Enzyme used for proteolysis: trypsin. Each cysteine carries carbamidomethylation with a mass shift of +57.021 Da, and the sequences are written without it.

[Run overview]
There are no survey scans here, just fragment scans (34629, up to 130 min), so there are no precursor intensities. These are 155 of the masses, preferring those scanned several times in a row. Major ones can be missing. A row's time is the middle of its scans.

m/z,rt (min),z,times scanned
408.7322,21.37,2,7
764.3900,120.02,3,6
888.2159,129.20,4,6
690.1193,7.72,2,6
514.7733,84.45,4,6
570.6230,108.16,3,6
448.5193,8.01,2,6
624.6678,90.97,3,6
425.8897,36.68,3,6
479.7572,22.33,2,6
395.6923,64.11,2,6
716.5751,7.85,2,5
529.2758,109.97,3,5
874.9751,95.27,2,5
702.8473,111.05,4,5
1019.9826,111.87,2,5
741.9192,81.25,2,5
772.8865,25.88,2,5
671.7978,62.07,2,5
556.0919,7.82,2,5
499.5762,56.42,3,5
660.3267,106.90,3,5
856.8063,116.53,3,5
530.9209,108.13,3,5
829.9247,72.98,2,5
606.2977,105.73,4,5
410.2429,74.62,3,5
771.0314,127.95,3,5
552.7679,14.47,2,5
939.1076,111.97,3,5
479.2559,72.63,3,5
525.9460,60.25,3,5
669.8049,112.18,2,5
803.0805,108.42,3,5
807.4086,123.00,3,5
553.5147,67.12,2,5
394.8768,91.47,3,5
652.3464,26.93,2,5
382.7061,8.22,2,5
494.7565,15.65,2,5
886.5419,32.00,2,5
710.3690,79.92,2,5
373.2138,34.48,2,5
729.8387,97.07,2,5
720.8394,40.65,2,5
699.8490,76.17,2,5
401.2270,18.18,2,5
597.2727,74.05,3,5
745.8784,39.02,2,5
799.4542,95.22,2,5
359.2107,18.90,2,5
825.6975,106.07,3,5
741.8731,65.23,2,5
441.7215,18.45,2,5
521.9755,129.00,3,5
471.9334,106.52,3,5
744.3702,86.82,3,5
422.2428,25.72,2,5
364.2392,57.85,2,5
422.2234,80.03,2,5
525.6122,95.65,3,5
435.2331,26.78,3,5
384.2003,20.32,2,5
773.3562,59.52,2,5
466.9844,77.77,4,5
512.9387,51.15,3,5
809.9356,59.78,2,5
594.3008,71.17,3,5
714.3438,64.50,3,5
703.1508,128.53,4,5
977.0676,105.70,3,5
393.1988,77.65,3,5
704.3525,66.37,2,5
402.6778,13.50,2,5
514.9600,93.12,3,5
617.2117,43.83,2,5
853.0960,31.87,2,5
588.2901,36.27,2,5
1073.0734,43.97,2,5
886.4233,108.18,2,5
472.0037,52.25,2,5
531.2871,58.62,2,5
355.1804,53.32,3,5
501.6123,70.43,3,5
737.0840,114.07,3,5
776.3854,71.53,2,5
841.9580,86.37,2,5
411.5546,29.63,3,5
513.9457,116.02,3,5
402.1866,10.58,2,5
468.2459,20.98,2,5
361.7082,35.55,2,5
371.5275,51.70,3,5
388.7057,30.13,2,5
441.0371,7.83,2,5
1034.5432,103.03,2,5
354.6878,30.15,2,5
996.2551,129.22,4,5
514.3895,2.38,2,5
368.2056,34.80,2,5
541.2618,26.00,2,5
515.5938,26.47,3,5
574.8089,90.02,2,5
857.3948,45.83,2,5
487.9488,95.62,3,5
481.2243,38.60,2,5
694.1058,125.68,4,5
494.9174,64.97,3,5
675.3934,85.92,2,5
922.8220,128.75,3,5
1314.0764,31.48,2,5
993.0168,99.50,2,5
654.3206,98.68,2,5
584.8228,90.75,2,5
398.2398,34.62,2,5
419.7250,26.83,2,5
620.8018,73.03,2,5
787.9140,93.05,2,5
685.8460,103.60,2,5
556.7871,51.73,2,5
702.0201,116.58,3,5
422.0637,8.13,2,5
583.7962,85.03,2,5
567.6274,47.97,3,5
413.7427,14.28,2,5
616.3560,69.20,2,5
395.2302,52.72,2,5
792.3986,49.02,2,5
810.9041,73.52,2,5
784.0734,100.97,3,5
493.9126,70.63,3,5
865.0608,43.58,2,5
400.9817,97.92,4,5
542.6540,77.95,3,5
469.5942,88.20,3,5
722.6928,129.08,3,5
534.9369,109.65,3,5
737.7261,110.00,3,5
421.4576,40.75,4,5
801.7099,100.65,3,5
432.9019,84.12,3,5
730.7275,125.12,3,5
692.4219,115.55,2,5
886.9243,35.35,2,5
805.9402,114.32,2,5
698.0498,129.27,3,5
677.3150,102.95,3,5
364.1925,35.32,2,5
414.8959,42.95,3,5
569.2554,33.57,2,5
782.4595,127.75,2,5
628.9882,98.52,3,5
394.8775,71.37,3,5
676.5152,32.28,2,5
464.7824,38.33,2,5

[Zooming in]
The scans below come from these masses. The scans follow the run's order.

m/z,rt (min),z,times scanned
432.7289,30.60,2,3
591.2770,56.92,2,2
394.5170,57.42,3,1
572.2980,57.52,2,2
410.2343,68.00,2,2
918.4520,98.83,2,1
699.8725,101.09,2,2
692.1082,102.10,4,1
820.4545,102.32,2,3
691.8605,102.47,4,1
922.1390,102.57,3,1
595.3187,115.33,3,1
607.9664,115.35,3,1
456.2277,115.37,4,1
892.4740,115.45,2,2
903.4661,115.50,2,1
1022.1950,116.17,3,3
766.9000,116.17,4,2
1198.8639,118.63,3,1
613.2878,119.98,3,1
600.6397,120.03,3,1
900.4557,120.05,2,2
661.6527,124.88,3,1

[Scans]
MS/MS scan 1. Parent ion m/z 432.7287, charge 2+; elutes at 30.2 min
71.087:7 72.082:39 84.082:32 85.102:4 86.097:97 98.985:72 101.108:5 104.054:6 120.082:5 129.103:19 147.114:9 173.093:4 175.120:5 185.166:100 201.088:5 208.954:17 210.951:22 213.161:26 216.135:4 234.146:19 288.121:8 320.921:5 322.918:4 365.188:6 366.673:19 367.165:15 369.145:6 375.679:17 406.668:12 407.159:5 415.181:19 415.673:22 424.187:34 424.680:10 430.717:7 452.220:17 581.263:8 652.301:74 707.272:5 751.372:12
Explained peaks: y1 = 147.114 | y2 = 234.146 | y3 = 365.188 | y4 = 452.220 | y5 = 581.263 | y6 = 652.301 | y7 = 751.372 | b2 = 213.161 | y1-H2O = 129.103 | y2-H2O = 216.135 | a2 = 185.166 | int AE-CO = 173.093 | int AE = 201.088 | int AES = 288.121 | imm(V) = 72.082 | imm(K-NH3) = 84.082 | imm(L/I) = 86.097 | imm(K) = 101.108 | imm(M) = 104.054
Plausible peptides:
1. LVAESMSK 0.99

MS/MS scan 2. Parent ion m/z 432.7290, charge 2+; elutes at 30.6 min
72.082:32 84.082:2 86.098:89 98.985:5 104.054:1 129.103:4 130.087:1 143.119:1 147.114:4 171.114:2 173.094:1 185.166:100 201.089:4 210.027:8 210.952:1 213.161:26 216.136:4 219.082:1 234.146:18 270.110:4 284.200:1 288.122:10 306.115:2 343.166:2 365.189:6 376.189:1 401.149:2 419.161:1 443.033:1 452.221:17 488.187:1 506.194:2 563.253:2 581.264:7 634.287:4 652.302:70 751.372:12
Same precursor as scan 1 and at about the same time. Shared peaks include that scan's b2, y1, y2, y3, y4, y5, y6 and y7.
Explained peaks: y1 = 147.114 | y2 = 234.146 | y3 = 365.189 | y4 = 452.221 | y5 = 581.264 | y6 = 652.302 | y7 = 751.372 | y7++ = 376.189 | b2 = 213.161 | b3 = 284.200 | y1-H2O = 129.103 | y1-NH3 = 130.087 | y2-H2O = 216.136 | y5-H2O = 563.253 | y6-H2O = 634.287 | a2 = 185.166 | int VA-CO = 143.119 | int VA = 171.114 | int AE-CO = 173.094 | int AE = 201.089 | int SM = 219.082 | int AES-H2O = 270.110 | int AES = 288.122 | int SMS = 306.115 | int AESM = 419.161 | imm(V) = 72.082 | imm(K-NH3) = 84.082 | imm(L/I) = 86.098 | imm(M) = 104.054
Plausible peptides:
1. LVAESMSK 0.99

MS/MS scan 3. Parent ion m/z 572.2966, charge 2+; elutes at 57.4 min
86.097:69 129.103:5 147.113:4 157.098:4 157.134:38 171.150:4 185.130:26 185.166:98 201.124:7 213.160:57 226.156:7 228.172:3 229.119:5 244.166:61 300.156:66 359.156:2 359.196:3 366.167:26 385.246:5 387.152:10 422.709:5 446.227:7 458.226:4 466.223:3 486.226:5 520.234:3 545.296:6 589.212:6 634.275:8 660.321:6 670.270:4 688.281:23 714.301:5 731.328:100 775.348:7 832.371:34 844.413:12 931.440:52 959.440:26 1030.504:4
Explained peaks: y1 = 147.113 | y2 = 244.166 | y3 = 359.196 | y4 = 446.227 | y5 = 545.296 | y6 = 660.321 | y7 = 775.348 | y8 = 832.371 | y9 = 931.440 | y9++ = 466.223 | y10 = 1030.504 | b2 = 213.160 | y1-H2O = 129.103 | y2-H2O = 226.156 | a2 = 185.166 | int VG = 157.098 | int VGDD = 387.152 | imm(L/I) = 86.097
Plausible peptides:
1. LVVGDDVSDPK 0.99
Likely interfering peptide: ALDLPNCNAR, charge 2, m/z 572.28; its peaks: b2 = 185.130 | b3 = 300.156 | y4 = 520.234 | y5 = 634.275 | y6 = 731.328 | y7 = 844.413 | y8 = 959.440

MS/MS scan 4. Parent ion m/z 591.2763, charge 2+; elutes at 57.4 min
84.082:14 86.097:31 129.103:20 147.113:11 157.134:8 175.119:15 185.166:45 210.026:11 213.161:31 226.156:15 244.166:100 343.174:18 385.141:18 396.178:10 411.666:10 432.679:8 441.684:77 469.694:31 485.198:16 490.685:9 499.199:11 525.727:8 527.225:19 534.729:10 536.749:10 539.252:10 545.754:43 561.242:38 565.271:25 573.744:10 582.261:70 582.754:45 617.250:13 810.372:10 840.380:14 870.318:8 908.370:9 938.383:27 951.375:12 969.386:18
Against scan 3, this peptide measures about 37.96 Da heavier. Recurring here: scan 3's b2, y1 and y2. Moved by the same mass, divided by the ion's charge: scan 3's y8 to 870.318, y9 to 969.386, y9++ to 485.198.
Explained peaks: y1 = 147.113 | y2 = 244.166 | y8 = 870.318 | y9 = 969.386 | y9++ = 485.198 | y10++ = 534.729 | b2 = 213.161 | b9 = 938.383 | y1-H2O = 129.103 | y2-H2O = 226.156 | y9-H2O = 951.375 | y10-H2O++ = 525.727 | a2 = 185.166 | p-H2O++ = 582.261 | p-NH3++ = 582.754 | imm(K-NH3) = 84.082 | imm(L/I) = 86.097
Plausible peptides:
1. LVVGDDVSDPK + a potassium ion in place of a proton (+37.956 Da) (site open) 0.90

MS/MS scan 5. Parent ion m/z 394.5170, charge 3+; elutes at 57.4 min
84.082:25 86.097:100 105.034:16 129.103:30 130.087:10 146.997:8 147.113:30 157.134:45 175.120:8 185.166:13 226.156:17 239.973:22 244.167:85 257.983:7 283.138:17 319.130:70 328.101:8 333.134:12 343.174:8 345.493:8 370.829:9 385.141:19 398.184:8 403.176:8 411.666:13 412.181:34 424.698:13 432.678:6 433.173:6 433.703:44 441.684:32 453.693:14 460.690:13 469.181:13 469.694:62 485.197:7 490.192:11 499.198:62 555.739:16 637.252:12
Explained peaks: y1 = 147.113 | y2 = 244.167 | y9++ = 485.197 | b6 = 637.252 | y1-H2O = 129.103 | y1-NH3 = 130.087 | y2-H2O = 226.156 | a2 = 185.166 | imm(K-NH3) = 84.082 | imm(L/I) = 86.097
Plausible peptides:
1. LVVGDDVSDPK and a calcium ion in place of two protons (+37.947 Da), position not fixed by the fragments 0.40

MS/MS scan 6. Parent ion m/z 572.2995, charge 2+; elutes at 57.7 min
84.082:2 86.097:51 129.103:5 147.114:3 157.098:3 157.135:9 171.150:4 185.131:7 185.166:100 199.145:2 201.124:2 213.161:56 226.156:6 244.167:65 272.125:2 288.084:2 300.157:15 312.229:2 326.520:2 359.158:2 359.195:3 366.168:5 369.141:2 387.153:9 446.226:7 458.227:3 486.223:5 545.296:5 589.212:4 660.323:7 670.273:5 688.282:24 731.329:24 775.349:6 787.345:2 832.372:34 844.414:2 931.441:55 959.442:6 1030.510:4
The same precursor as scan 3 and at about the same time. Recurring here: that scan's y3, y4, y5, y6, y7, y8, y9 and y10.
Explained peaks: y1 = 147.114 | y2 = 244.167 | y3 = 359.195 | y4 = 446.226 | y5 = 545.296 | y6 = 660.323 | y7 = 775.349 | y8 = 832.372 | y9 = 931.441 | y10 = 1030.510 | b2 = 213.161 | b3 = 312.229 | y1-H2O = 129.103 | y2-H2O = 226.156 | a2 = 185.166 | int VG = 157.098 | int VV-CO = 171.150 | int VV = 199.145 | int VGD = 272.125 | int GDD = 288.084 | int VGDD = 387.153 | imm(K-NH3) = 84.082 | imm(L/I) = 86.097
Plausible peptides:
1. LVVGDDVSDPK 0.99
Likely interfering peptide: ALDLPNCNAR, charge 2, m/z 572.28; its peaks: b2 = 185.131 | b3 = 300.157 | y6 = 731.329 | y7 = 844.414 | y8 = 959.442

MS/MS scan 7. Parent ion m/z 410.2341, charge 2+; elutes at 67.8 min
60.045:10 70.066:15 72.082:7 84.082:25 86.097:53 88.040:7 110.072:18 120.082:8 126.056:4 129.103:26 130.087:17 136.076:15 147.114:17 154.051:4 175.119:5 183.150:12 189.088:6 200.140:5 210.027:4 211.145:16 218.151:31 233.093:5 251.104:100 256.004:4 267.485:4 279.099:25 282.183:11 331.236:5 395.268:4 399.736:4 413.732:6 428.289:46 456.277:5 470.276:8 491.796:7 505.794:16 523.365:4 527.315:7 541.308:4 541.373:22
Explained peaks: y1 = 147.114 | y2 = 218.151 | y3 = 331.236 | y4 = 428.289 | y5 = 541.373 | b2 = 279.099 | y1-H2O = 129.103 | y1-NH3 = 130.087 | y2-H2O = 200.140 | a1 = 88.040 | a2 = 251.104 | int LP-CO = 183.150 | int LP = 211.145 | int PIA = 282.183 | int LPIA = 395.268 | imm(P) = 70.066 | imm(K-NH3) = 84.082 | imm(L/I) = 86.097 | imm(Y) = 136.076
Plausible peptides:
1. DYLPIAK 0.99

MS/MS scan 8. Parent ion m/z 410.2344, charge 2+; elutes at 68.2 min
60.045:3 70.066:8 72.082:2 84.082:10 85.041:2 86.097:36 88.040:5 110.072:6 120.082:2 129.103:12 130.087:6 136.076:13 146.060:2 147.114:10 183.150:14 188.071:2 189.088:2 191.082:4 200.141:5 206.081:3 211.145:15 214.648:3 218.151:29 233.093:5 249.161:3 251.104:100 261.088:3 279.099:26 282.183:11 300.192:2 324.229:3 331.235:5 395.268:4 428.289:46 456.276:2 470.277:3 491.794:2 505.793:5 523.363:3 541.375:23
The same precursor as scan 7 and at about the same time. The peaks in common include that scan's b2, y1, y2, y3, y4 and y5.
Explained peaks: y1 = 147.114 | y2 = 218.151 | y3 = 331.235 | y4 = 428.289 | y4++ = 214.648 | y5 = 541.375 | b2 = 279.099 | y1-H2O = 129.103 | y1-NH3 = 130.087 | y2-H2O = 200.141 | b2-H2O = 261.088 | a1 = 88.040 | a2 = 251.104 | int LP-CO = 183.150 | int LP = 211.145 | int PIA = 282.183 | int LPI = 324.229 | int LPIA = 395.268 | imm(P) = 70.066 | imm(K-NH3) = 84.082 | imm(L/I) = 86.097 | imm(Y) = 136.076
Plausible peptides:
1. DYLPIAK 0.99

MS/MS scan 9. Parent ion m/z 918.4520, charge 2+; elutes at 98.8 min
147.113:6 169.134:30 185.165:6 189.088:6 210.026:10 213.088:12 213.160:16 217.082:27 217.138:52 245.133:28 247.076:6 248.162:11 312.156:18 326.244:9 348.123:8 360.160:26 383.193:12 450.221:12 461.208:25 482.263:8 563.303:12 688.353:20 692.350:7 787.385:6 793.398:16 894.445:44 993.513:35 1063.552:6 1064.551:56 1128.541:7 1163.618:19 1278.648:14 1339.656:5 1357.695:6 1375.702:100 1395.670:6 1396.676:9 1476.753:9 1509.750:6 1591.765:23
Explained peaks: y1 = 147.113 | y2 = 248.162 | y4 = 450.221 | y5 = 563.303 | y6 = 692.350 | y7 = 793.398 | y8 = 894.445 | y9 = 993.513 | y10 = 1064.551 | y11 = 1163.618 | y12 = 1278.648 | y13 = 1375.702 | y13++ = 688.353 | y14 = 1476.753 | y15 = 1591.765 | b2 = 245.133 | b3 = 360.160 | b4 = 461.208 | y13-H2O = 1357.695 | y15-H2O++ = 787.385 | a2 = 217.138 | int DT-CO = 189.088 | int PD = 213.088 | int DT = 217.082 | int MD = 247.076 | int PDV = 312.156 | int MDT = 348.123 | int PDVA = 383.193 | int PDVAV = 482.263
Plausible peptides:
1. LMDTPDVAVTTELSDTK 0.99

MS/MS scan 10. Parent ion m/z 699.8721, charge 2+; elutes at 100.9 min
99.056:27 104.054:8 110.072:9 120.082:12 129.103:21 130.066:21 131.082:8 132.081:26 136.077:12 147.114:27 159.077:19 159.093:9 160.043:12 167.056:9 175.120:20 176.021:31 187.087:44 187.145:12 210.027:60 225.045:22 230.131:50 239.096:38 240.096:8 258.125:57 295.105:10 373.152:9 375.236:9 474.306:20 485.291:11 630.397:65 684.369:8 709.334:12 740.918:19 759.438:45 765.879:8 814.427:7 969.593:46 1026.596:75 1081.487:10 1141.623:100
Explained peaks: y1 = 175.120 | y3 = 375.236 | y4 = 474.306 | y6 = 630.397 | y7 = 759.438 | y9++ = 485.291 | y10 = 1026.596 | y11 = 1141.623 | b2 = 258.125 | b3 = 373.152 | a2 = 230.131 | imm(W) = 159.093
Plausible peptides:
1. AWDGPLEGVVVTR 0.99

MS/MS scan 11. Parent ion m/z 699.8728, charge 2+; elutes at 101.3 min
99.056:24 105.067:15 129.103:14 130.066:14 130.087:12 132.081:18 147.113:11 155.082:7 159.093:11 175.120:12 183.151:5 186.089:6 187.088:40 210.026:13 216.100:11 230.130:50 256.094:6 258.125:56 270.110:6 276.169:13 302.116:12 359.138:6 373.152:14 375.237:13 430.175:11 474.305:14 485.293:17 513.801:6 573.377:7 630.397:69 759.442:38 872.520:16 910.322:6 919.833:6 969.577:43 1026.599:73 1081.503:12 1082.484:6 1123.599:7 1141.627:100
Same precursor as scan 10 and at about the same time. Shared peaks include that scan's y1, y3, y4, y6, y7, y9++, y10 and y11.
Explained peaks: y1 = 175.120 | y2 = 276.169 | y3 = 375.237 | y4 = 474.305 | y5 = 573.377 | y6 = 630.397 | y7 = 759.442 | y8 = 872.520 | y9 = 969.577 | y9++ = 485.293 | y10 = 1026.599 | y10++ = 513.801 | y11 = 1141.627 | b2 = 258.125 | b3 = 373.152 | b4 = 430.175 | a2 = 230.130 | int GP = 155.082 | int DGP = 270.110 | int WD = 302.116 | int WDG = 359.138 | imm(W) = 159.093
Plausible peptides:
1. AWDGPLEGVVVTR 0.99

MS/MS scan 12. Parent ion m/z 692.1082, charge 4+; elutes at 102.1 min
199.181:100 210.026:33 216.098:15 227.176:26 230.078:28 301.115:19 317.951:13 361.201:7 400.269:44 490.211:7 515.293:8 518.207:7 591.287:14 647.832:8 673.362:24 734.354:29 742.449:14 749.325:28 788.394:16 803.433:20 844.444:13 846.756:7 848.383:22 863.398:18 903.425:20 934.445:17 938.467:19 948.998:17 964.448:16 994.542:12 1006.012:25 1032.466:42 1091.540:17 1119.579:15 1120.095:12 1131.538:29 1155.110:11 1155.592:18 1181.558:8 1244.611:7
Explained peaks: y3 = 400.269 | y4 = 515.293 | y6 = 673.362 | y7 = 788.394 | y8 = 903.425 | y9 = 1032.466 | y10 = 1131.538 | y11 = 1244.611 | y18++ = 1006.012 | y21++ = 1119.579 | y22++ = 1155.110 | y24+++ = 846.756 | b2 = 227.176 | a2 = 199.181 | int ND = 230.078 | int NDA = 301.115
Plausible peptides:
1. LINDAGGIN(+0.98)GRPVEIIVEDDGTDPKR at M+1 0.90

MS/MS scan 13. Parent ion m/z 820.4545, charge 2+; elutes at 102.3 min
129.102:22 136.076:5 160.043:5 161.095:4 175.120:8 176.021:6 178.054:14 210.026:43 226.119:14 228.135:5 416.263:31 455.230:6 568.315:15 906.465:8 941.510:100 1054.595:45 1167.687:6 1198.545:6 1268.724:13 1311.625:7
Explained peaks: none
Plausible peptides: unknown

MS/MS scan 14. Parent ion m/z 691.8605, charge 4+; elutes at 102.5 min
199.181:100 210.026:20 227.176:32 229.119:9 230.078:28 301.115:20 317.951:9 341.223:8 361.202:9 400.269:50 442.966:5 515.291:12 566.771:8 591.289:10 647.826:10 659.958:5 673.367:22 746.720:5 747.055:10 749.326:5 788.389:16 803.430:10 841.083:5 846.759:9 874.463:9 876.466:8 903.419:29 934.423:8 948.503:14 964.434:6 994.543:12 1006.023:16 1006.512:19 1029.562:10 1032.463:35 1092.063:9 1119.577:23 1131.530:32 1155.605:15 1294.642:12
Explained peaks: y3 = 400.269 | y4 = 515.291 | y6 = 673.367 | y7 = 788.389 | y8 = 903.419 | y9 = 1032.463 | y10 = 1131.530 | y17++ = 948.503 | y18++ = 1006.023 | y21++ = 1119.577 | y21+++ = 746.720 | y24+++ = 846.759 | b2 = 227.176 | b3 = 341.223 | a2 = 199.181 | int IN(+0.98) = 229.119 | int ND = 230.078 | int NDA = 301.115 | y21+++ isotope = 747.055
Plausible peptides:
1. LINDAGGIN(+0.98)GRPVEIIVEDDGTDPKR 0.90

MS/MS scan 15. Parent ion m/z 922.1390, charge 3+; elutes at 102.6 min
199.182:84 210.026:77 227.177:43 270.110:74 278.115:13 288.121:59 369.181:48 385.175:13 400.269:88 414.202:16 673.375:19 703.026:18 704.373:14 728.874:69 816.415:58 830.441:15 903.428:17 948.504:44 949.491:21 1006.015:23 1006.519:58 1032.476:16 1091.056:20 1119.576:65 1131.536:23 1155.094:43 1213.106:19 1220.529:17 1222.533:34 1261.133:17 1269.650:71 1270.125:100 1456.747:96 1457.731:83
Same neutral mass as scan 14, in a different charge state and at about the same time. The peaks in common include scan 14's y3, y6, y8, y9, y10, y17++, y18++ and y21++.
Explained peaks: y3 = 400.269 | y6 = 673.375 | y8 = 903.428 | y9 = 1032.476 | y10 = 1131.536 | y17++ = 948.504 | y18++ = 1006.015 | y20++ = 1091.056 | y21++ = 1119.576 | y22++ = 1155.094 | y24++ = 1269.650 | b2 = 227.177 | b14++ = 704.373 | y24-NH3++ = 1261.133 | a2 = 199.182 | int INDA = 414.202
Plausible peptides:
1. LINDAGGIN(+0.98)GRPVEIIVEDDGTDPKR 0.90

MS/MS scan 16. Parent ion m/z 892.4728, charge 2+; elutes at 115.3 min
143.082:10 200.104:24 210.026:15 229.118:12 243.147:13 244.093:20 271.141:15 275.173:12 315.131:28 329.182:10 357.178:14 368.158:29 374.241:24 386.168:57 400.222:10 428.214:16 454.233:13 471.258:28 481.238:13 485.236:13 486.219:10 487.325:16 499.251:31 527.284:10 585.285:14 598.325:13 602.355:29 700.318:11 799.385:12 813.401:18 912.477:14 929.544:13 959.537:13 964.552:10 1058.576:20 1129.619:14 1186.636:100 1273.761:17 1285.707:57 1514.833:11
Explained peaks: y2 = 275.173 | y3 = 374.241 | y4 = 487.325 | y5 = 602.355 | y9 = 1058.576 | y10 = 1129.619 | y11 = 1186.636 | y12 = 1285.707 | b2 = 143.082 | b3 = 200.104 | b4 = 271.141 | b5 = 386.168 | b6 = 499.251 | b7 = 598.325 | b5-H2O = 368.158 | b6-H2O = 481.238 | a4 = 243.147 | a6 = 471.258 | int DI = 229.118 | int GAD = 244.093 | int AGAD = 315.131 | int GADI = 357.178
Plausible peptides:
1. AAGADIVGAEDLVDIVQK 0.99

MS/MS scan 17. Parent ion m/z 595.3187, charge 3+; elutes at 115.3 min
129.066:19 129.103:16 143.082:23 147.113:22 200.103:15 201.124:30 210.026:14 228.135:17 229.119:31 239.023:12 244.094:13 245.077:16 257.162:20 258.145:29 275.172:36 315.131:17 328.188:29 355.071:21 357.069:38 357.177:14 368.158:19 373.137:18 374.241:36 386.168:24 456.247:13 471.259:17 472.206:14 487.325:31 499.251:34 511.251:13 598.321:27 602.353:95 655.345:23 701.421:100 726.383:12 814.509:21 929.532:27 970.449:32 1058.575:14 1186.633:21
Same neutral mass as scan 16, in a different charge state and at about the same time. Shared peaks include scan 16's b6, b7, y2, y3, y4, y5, y9 and y11.
Explained peaks: y1 = 147.113 | y2 = 275.172 | y3 = 374.241 | y4 = 487.325 | y5 = 602.353 | y6 = 701.421 | y7 = 814.509 | y8 = 929.532 | y9 = 1058.575 | y11 = 1186.633 | b2 = 143.082 | b3 = 200.103 | b5 = 386.168 | b6 = 499.251 | b7 = 598.321 | b8 = 655.345 | b9 = 726.383 | b11 = 970.449 | y1-H2O = 129.103 | y2-H2O = 257.162 | y2-NH3 = 258.145 | b5-H2O = 368.158 | a6 = 471.259 | int AG = 129.066 | int DI-CO = 201.124 | int VQ = 228.135 | int DI = 229.119 | int GAD = 244.094 | int ED = 245.077 | int AGAD = 315.131 | int DIV = 328.188 | int GADI = 357.177 | int GAED = 373.137 | int DIVQ = 456.247
Plausible peptides:
1. AAGADIVGAEDLVDIVQK 0.99

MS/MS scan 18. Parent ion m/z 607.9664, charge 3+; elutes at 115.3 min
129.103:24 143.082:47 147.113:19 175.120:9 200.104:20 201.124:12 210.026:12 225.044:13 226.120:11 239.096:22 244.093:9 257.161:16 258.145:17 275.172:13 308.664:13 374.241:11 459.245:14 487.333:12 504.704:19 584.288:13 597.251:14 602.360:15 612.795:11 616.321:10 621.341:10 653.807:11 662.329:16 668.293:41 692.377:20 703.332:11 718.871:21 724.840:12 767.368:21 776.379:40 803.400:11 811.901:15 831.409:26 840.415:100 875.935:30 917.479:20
Relative to scan 17, this peptide measures about 37.94 Da heavier. The peaks in common include scan 17's b2, b3, y1, y2 and y3.
Explained peaks: y1 = 147.113 | y2 = 275.172 | y3 = 374.241 | y10++ = 584.288 | y11++ = 612.795 | y12++ = 662.329 | y13++ = 718.871 | y14++ = 776.379 | y15++ = 811.901 | y16++ = 840.415 | y17++ = 875.935 | b2 = 143.082 | b3 = 200.104 | y1-H2O = 129.103 | y2-H2O = 257.161 | y2-NH3 = 258.145 | y16-H2O++ = 831.409 | int GAD = 244.093
Plausible peptides:
1. AAGADIVGAEDLVDIVQK, carrying a calcium ion in place of two protons (+37.947 Da) at an undetermined site 0.90

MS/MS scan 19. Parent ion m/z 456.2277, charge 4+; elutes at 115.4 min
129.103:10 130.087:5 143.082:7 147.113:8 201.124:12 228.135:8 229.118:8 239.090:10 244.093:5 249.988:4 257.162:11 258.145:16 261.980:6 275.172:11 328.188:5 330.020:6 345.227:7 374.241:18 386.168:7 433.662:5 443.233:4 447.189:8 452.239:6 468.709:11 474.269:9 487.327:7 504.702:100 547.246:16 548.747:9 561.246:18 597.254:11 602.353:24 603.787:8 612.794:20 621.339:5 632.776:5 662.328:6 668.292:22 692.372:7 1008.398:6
Same neutral mass as scan 18, at another charge and at about the same time. Recurring here: scan 18's b2, y1, y2, y3, y11++ and y12++.
Explained peaks: y1 = 147.113 | y2 = 275.172 | y3 = 374.241 | y4 = 487.327 | y5 = 602.353 | y11++ = 612.794 | y12++ = 662.328 | b2 = 143.082 | b5 = 386.168 | b11 = 1008.398 | y1-H2O = 129.103 | y1-NH3 = 130.087 | y2-H2O = 257.162 | y2-NH3 = 258.145 | y11-H2O++ = 603.787 | int VGA = 228.135 | int GAD = 244.093 | int DIV = 328.188
Plausible peptides:
1. AAGADIVGAEDLVDIVQK, carrying a calcium ion in place of two protons (+37.947 Da) at an undetermined site 0.90

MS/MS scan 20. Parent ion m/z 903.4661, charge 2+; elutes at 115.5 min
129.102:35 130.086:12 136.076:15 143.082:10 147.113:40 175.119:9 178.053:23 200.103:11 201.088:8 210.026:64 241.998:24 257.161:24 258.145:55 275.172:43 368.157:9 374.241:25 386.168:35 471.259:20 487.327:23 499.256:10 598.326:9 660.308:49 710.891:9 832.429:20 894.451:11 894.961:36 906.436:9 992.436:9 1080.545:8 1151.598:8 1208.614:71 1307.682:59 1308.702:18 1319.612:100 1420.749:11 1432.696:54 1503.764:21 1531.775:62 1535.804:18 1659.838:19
Compared with scan 17, the neutral mass is about 21.98 Da heavier. Shared peaks include that scan's b3, b5, b6, b7, y1, y2, y3 and y4. Moved by the same mass: that scan's b11 to 992.436, y9 to 1080.545, y11 to 1208.614.
Explained peaks: y1 = 147.113 | y2 = 275.172 | y3 = 374.241 | y4 = 487.327 | y9 = 1080.545 | y10 = 1151.598 | y11 = 1208.614 | y12 = 1307.682 | y13 = 1420.749 | y13++ = 710.891 | y14 = 1535.804 | y16++ = 832.429 | b2 = 143.082 | b3 = 200.103 | b5 = 386.168 | b6 = 499.256 | b7 = 598.326 | b11 = 992.436 | b14 = 1319.612 | b15 = 1432.696 | b16 = 1531.775 | b17 = 1659.838 | y1-H2O = 129.102 | y1-NH3 = 130.086 | y2-H2O = 257.161 | y2-NH3 = 258.145 | b5-H2O = 368.157 | a6 = 471.259 | a16 = 1503.764 | p-H2O++ = 894.451 | p-NH3++ = 894.961 | int AE = 201.088
Plausible peptides:
1. AAGADIVGAEDLVDIVQK and a sodium ion in place of a proton (+21.982 Da), position not fixed by the fragments 0.90

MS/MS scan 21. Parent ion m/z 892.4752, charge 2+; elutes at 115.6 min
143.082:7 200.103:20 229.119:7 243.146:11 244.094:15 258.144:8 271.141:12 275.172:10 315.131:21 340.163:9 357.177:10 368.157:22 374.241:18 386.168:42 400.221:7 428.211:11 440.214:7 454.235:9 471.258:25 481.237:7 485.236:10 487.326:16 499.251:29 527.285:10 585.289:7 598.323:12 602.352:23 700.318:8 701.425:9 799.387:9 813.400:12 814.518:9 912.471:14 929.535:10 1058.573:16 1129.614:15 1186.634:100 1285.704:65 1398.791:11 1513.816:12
The same neutral mass as scan 17, at another charge and at about the same time. The peaks in common include that scan's y2, y3, y4, y5, y6, y8, y9 and y11.
Explained peaks: y2 = 275.172 | y3 = 374.241 | y4 = 487.326 | y5 = 602.352 | y6 = 701.425 | y8 = 929.535 | y9 = 1058.573 | y10 = 1129.614 | y11 = 1186.634 | y12 = 1285.704 | y13 = 1398.791 | y14 = 1513.816 | b2 = 143.082 | b3 = 200.103 | b4 = 271.141 | b5 = 386.168 | b6 = 499.251 | b7 = 598.323 | y2-NH3 = 258.144 | b5-H2O = 368.157 | b6-H2O = 481.237 | a4 = 243.146 | a6 = 471.258 | int DI = 229.119 | int GAD = 244.094 | int AGAD = 315.131 | int GADI = 357.177
Plausible peptides:
1. AAGADIVGAEDLVDIVQK 0.99

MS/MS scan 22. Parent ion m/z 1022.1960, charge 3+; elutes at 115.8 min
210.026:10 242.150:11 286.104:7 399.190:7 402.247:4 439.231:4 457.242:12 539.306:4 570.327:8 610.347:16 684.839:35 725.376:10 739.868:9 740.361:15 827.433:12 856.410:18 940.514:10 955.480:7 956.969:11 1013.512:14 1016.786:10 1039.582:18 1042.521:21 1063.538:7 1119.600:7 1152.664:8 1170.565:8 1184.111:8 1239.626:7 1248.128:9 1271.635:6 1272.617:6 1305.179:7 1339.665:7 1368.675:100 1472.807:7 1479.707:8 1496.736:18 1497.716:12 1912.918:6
Explained peaks: y3 = 402.247 | y4 = 539.306 | y5 = 610.347 | y6 = 725.376 | y7 = 856.410 | y8 = 955.480 | y9 = 1042.521 | y10 = 1170.565 | y11 = 1271.635 | y12 = 1368.675 | y12++ = 684.839 | y13 = 1496.736 | y17 = 1912.918 | y17++ = 956.969 | y18++ = 1013.512 | y20++ = 1119.600 | y21++ = 1184.111 | y22++ = 1248.128 | b3 = 242.150 | b5 = 457.242 | b6 = 570.327 | b8 = 827.433 | b9 = 940.514 | b10 = 1039.582 | b11 = 1152.664 | y13-NH3 = 1479.707 | y13-H2O++ = 739.868 | y13-NH3++ = 740.361 | y22-NH3++ = 1239.626 | b5-H2O = 439.231
Plausible peptides:
1. IAGSQLQELVITDSIQPTQSVMDAHNIR 0.99

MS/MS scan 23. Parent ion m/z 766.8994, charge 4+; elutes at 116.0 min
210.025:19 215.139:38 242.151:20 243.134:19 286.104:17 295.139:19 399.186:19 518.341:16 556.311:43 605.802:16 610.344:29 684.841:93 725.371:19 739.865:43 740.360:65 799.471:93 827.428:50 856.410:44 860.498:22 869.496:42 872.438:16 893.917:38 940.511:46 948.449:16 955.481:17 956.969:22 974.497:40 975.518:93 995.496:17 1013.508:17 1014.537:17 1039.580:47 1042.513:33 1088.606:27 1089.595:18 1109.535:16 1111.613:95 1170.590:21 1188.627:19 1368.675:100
Same neutral mass as scan 22, at another charge and at about the same time. The peaks in common include that scan's y6, y7, y8, y9, y12, y12++, y17++ and y18++.
Explained peaks: y5 = 610.344 | y6 = 725.371 | y7 = 856.410 | y8 = 955.481 | y9 = 1042.513 | y12 = 1368.675 | y12++ = 684.841 | y17++ = 956.969 | y18++ = 1013.508 | b3 = 242.151 | b8 = 827.428 | b9 = 940.511 | b10 = 1039.580 | y13-H2O++ = 739.865 | y13-NH3++ = 740.360 | y17-NH3++ = 948.449 | int IT = 215.139 | int EL = 243.134
Plausible peptides:
1. IAGSQLQELVITDSIQPTQSVMDAHNIR 0.90

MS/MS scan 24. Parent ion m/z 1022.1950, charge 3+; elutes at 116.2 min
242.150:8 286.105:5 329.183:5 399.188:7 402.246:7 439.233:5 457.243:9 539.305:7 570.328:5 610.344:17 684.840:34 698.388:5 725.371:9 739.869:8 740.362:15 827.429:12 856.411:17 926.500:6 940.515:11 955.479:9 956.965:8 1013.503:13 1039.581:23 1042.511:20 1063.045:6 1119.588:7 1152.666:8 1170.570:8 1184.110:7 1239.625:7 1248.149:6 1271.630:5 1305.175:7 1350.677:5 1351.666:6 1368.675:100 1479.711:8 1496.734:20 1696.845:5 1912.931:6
Same precursor as scan 22 and at about the same time. Recurring here: scan 22's y12++, y13, y17, y17++, y18++, y20++, y21++ and y22++.
Explained peaks: y3 = 402.246 | y4 = 539.305 | y5 = 610.344 | y6 = 725.371 | y7 = 856.411 | y8 = 955.479 | y9 = 1042.511 | y10 = 1170.570 | y11 = 1271.630 | y12 = 1368.675 | y12++ = 684.840 | y13 = 1496.734 | y15 = 1696.845 | y17 = 1912.931 | y17++ = 956.965 | y18++ = 1013.503 | y19++ = 1063.045 | y20++ = 1119.588 | y21++ = 1184.110 | y22++ = 1248.149 | b3 = 242.150 | b4 = 329.183 | b5 = 457.243 | b6 = 570.328 | b7 = 698.388 | b8 = 827.429 | b9 = 940.515 | b10 = 1039.581 | b11 = 1152.666 | y12-H2O = 1350.677 | y13-NH3 = 1479.711 | y13-H2O++ = 739.869 | y13-NH3++ = 740.362 | y22-NH3++ = 1239.625 | b5-H2O = 439.233
Plausible peptides:
1. IAGSQLQELVITDSIQPTQSVMDAHNIR 0.99

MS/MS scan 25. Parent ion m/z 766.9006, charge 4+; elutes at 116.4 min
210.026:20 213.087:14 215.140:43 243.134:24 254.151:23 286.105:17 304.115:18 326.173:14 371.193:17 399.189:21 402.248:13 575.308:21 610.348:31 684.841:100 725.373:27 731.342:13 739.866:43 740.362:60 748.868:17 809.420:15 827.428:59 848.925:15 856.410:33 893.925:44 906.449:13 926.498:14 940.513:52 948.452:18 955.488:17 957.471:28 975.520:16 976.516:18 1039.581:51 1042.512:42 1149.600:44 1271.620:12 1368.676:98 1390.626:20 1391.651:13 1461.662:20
The same precursor as scan 23 and at about the same time. Recurring here: that scan's b10, y5, y6, y7, y8, y9, y12 and y12++.
Explained peaks: y3 = 402.248 | y5 = 610.348 | y6 = 725.373 | y7 = 856.410 | y8 = 955.488 | y9 = 1042.512 | y11 = 1271.620 | y12 = 1368.676 | y12++ = 684.841 | y13++ = 748.868 | y15++ = 848.925 | y16++ = 906.449 | b8 = 827.428 | b9 = 940.513 | b10 = 1039.581 | y13-H2O++ = 739.866 | y13-NH3++ = 740.362 | y17-NH3++ = 948.452 | b8-H2O = 809.420 | int IT = 215.140 | int EL = 243.134 | int TDS-H2O = 286.105 | int TDS = 304.115 | int LQE = 371.193
Plausible peptides:
1. IAGSQLQELVITDSIQPTQSVMDAHNIR 0.98

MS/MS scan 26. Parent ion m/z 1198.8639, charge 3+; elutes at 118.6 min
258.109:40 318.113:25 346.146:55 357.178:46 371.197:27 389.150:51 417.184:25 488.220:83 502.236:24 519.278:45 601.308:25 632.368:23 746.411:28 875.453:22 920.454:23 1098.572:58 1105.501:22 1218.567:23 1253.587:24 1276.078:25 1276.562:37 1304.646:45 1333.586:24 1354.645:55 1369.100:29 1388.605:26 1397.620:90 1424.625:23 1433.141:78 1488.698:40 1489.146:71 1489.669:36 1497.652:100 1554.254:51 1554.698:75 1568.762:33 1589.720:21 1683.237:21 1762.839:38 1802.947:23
Explained peaks: y5 = 519.278 | y6 = 632.368 | y7 = 746.411 | y8 = 875.453 | y11 = 1253.587 | y12 = 1354.645 | y14 = 1568.762 | y16 = 1762.839 | y22++ = 1218.567 | y23++ = 1276.078 | y24++ = 1333.586 | y25++ = 1369.100 | y26++ = 1397.620 | y27++ = 1433.141 | y28++ = 1497.652 | y30++ = 1589.720 | b3 = 346.146 | b4 = 417.184 | b5 = 488.220 | b6 = 601.308 | y26-H2O++ = 1388.605 | y27-NH3++ = 1424.625 | y28-NH3++ = 1489.146 | int DAA = 258.109 | int MDA = 318.113 | int ENL = 357.178 | int DAAI = 371.197 | int MDAA = 389.150
Plausible peptides:
1. VMDAAIEAGADDVQSDEDGHTITCAFENLGEVSK 0.99

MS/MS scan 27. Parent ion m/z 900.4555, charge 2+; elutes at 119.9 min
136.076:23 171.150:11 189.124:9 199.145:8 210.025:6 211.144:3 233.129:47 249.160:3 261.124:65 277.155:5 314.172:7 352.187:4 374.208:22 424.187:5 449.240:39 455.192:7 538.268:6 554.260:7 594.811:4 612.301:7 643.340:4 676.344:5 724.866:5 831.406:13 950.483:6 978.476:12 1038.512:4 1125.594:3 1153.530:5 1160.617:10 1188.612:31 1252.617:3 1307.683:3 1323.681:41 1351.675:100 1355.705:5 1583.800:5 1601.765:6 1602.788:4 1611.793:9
Explained peaks: y2 = 189.124 | y3 = 352.187 | y4 = 449.240 | y5 = 612.301 | y11 = 1355.705 | y13 = 1601.765 | b2 = 199.145 | b3 = 314.172 | b7 = 831.406 | b8 = 978.476 | b9++ = 538.268 | b10 = 1188.612 | b10++ = 594.811 | b11 = 1351.675 | b11++ = 676.344 | b12++ = 724.866 | b13 = 1611.793 | a2 = 171.150 | a8 = 950.483 | a10 = 1160.617 | a11 = 1323.681 | a13 = 1583.800 | int PL = 211.144 | int YP-CO = 233.129 | int LY-CO = 249.160 | int YP = 261.124 | int LY = 277.155 | int PLY = 374.208 | int YPY = 424.187 | imm(Y) = 136.076
Plausible peptides:
1. VVDMTERFPLYPYLG 0.99

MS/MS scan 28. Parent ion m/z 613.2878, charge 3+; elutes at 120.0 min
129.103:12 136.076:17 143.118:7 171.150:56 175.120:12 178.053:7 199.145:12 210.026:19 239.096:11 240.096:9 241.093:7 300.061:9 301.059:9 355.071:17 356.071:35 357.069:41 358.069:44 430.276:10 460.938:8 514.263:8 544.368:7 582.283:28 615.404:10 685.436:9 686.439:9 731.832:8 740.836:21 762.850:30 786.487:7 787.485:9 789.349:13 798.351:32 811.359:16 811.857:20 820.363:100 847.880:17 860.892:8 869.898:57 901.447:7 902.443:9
Explained peaks: none
Plausible peptides: no confident match

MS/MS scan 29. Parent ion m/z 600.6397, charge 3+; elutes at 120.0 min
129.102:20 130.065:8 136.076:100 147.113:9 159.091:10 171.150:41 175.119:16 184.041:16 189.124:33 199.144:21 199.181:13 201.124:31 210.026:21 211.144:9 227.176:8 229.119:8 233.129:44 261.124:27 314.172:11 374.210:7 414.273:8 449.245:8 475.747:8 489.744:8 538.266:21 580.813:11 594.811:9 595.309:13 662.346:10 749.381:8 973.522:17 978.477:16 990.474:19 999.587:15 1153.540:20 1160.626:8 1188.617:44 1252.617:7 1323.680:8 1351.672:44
Same neutral mass as scan 27, in a different charge state and at about the same time. The peaks in common include that scan's b3, b8, b9++, b10, b10++, b11, y2 and y4.
Explained peaks: y2 = 189.124 | y4 = 449.245 | b2 = 199.144 | b3 = 314.172 | b8 = 978.477 | b8++ = 489.744 | b9++ = 538.266 | b10 = 1188.617 | b10++ = 594.811 | b11 = 1351.672 | a2 = 171.150 | a10 = 1160.626 | a11 = 1323.680 | int PL = 211.144 | int YP-CO = 233.129 | int YP = 261.124 | int PLY = 374.210 | imm(Y) = 136.076
Plausible peptides:
1. VVDMTERFPLYPYLG 0.99

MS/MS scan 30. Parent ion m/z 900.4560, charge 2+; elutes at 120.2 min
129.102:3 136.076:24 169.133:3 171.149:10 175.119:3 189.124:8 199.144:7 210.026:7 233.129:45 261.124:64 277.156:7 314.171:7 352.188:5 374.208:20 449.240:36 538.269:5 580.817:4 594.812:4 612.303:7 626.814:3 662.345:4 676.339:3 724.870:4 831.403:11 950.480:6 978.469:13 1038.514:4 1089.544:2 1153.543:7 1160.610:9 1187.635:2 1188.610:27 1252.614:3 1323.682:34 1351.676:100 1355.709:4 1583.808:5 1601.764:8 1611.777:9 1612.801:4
The same neutral mass as scan 29, at another charge and at about the same time. The peaks in common include scan 29's b3, b8, b9++, b10, b10++, b11, y2 and y4.
Explained peaks: y2 = 189.124 | y3 = 352.188 | y4 = 449.240 | y5 = 612.303 | y11 = 1355.709 | y13 = 1601.764 | b2 = 199.144 | b3 = 314.171 | b7 = 831.403 | b8 = 978.469 | b9++ = 538.269 | b10 = 1188.610 | b10++ = 594.812 | b11 = 1351.676 | b11++ = 676.339 | b12++ = 724.870 | b13 = 1611.777 | a2 = 171.149 | a8 = 950.480 | a10 = 1160.610 | a11 = 1323.682 | int YP-CO = 233.129 | int YP = 261.124 | int LY = 277.156 | int PLY = 374.208 | imm(Y) = 136.076
Plausible peptides:
1. VVDMTERFPLYPYLG 0.99

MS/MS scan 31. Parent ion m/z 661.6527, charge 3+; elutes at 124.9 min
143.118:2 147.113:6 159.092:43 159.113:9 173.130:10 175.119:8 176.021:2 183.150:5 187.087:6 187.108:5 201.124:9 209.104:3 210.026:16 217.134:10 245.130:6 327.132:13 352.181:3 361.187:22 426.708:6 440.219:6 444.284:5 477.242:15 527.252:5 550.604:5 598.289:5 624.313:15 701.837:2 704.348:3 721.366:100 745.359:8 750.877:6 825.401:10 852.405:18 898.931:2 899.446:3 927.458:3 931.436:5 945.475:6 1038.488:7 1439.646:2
Explained peaks: y1 = 175.119 | y4 = 477.242 | y5 = 624.313 | y6 = 721.366 | y6++ = 361.187 | y7 = 852.405 | y7++ = 426.708 | y8 = 1038.488 | b2 = 201.124 | b5 = 527.252 | b9 = 945.475 | y6-NH3 = 704.348 | y6-H2O++ = 352.181 | b9-H2O = 927.458 | a2 = 173.130 | int PF-CO = 217.134 | int PF = 245.130 | int PND = 327.132 | int PNDL = 440.219 | int PNDLSA = 598.289 | imm(W) = 159.092
Plausible peptides:
1. VTPNDLSAFWMPFTSNR 0.99

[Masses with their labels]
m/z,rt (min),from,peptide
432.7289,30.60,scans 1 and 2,LVAESMSK
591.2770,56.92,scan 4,"LVVGDDVSDPK plus a potassium ion in place of a proton (+37.956 Da), site not determined"
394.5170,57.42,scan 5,"LVVGDDVSDPK, carrying a calcium ion in place of two protons (+37.947 Da) at an undetermined site (only a guess)"
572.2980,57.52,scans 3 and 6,LVVGDDVSDPK
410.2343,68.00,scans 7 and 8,DYLPIAK
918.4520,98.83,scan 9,LMDTPDVAVTTELSDTK
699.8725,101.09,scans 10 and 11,AWDGPLEGVVVTR
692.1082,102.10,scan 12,LINDAGGIN(+0.98)GRPVEIIVEDDGTDPKR at M+1
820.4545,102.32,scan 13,not assigned
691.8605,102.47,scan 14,LINDAGGIN(+0.98)GRPVEIIVEDDGTDPKR
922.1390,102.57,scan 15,LINDAGGIN(+0.98)GRPVEIIVEDDGTDPKR
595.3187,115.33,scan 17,AAGADIVGAEDLVDIVQK
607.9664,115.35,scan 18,AAGADIVGAEDLVDIVQK + a calcium ion in place of two protons (+37.947 Da) (site open)
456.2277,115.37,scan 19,AAGADIVGAEDLVDIVQK with a calcium ion in place of two protons (+37.947 Da); the site is not settled
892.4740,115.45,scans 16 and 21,AAGADIVGAEDLVDIVQK
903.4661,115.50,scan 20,AAGADIVGAEDLVDIVQK + a sodium ion in place of a proton (+21.982 Da) (site open)
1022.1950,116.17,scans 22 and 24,IAGSQLQELVITDSIQPTQSVMDAHNIR
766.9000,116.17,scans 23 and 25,IAGSQLQELVITDSIQPTQSVMDAHNIR
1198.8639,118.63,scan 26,VMDAAIEAGADDVQSDEDGHTITCAFENLGEVSK
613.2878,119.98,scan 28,not assigned
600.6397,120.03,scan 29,VVDMTERFPLYPYLG
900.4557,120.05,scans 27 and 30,VVDMTERFPLYPYLG
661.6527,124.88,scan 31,VTPNDLSAFWMPFTSNR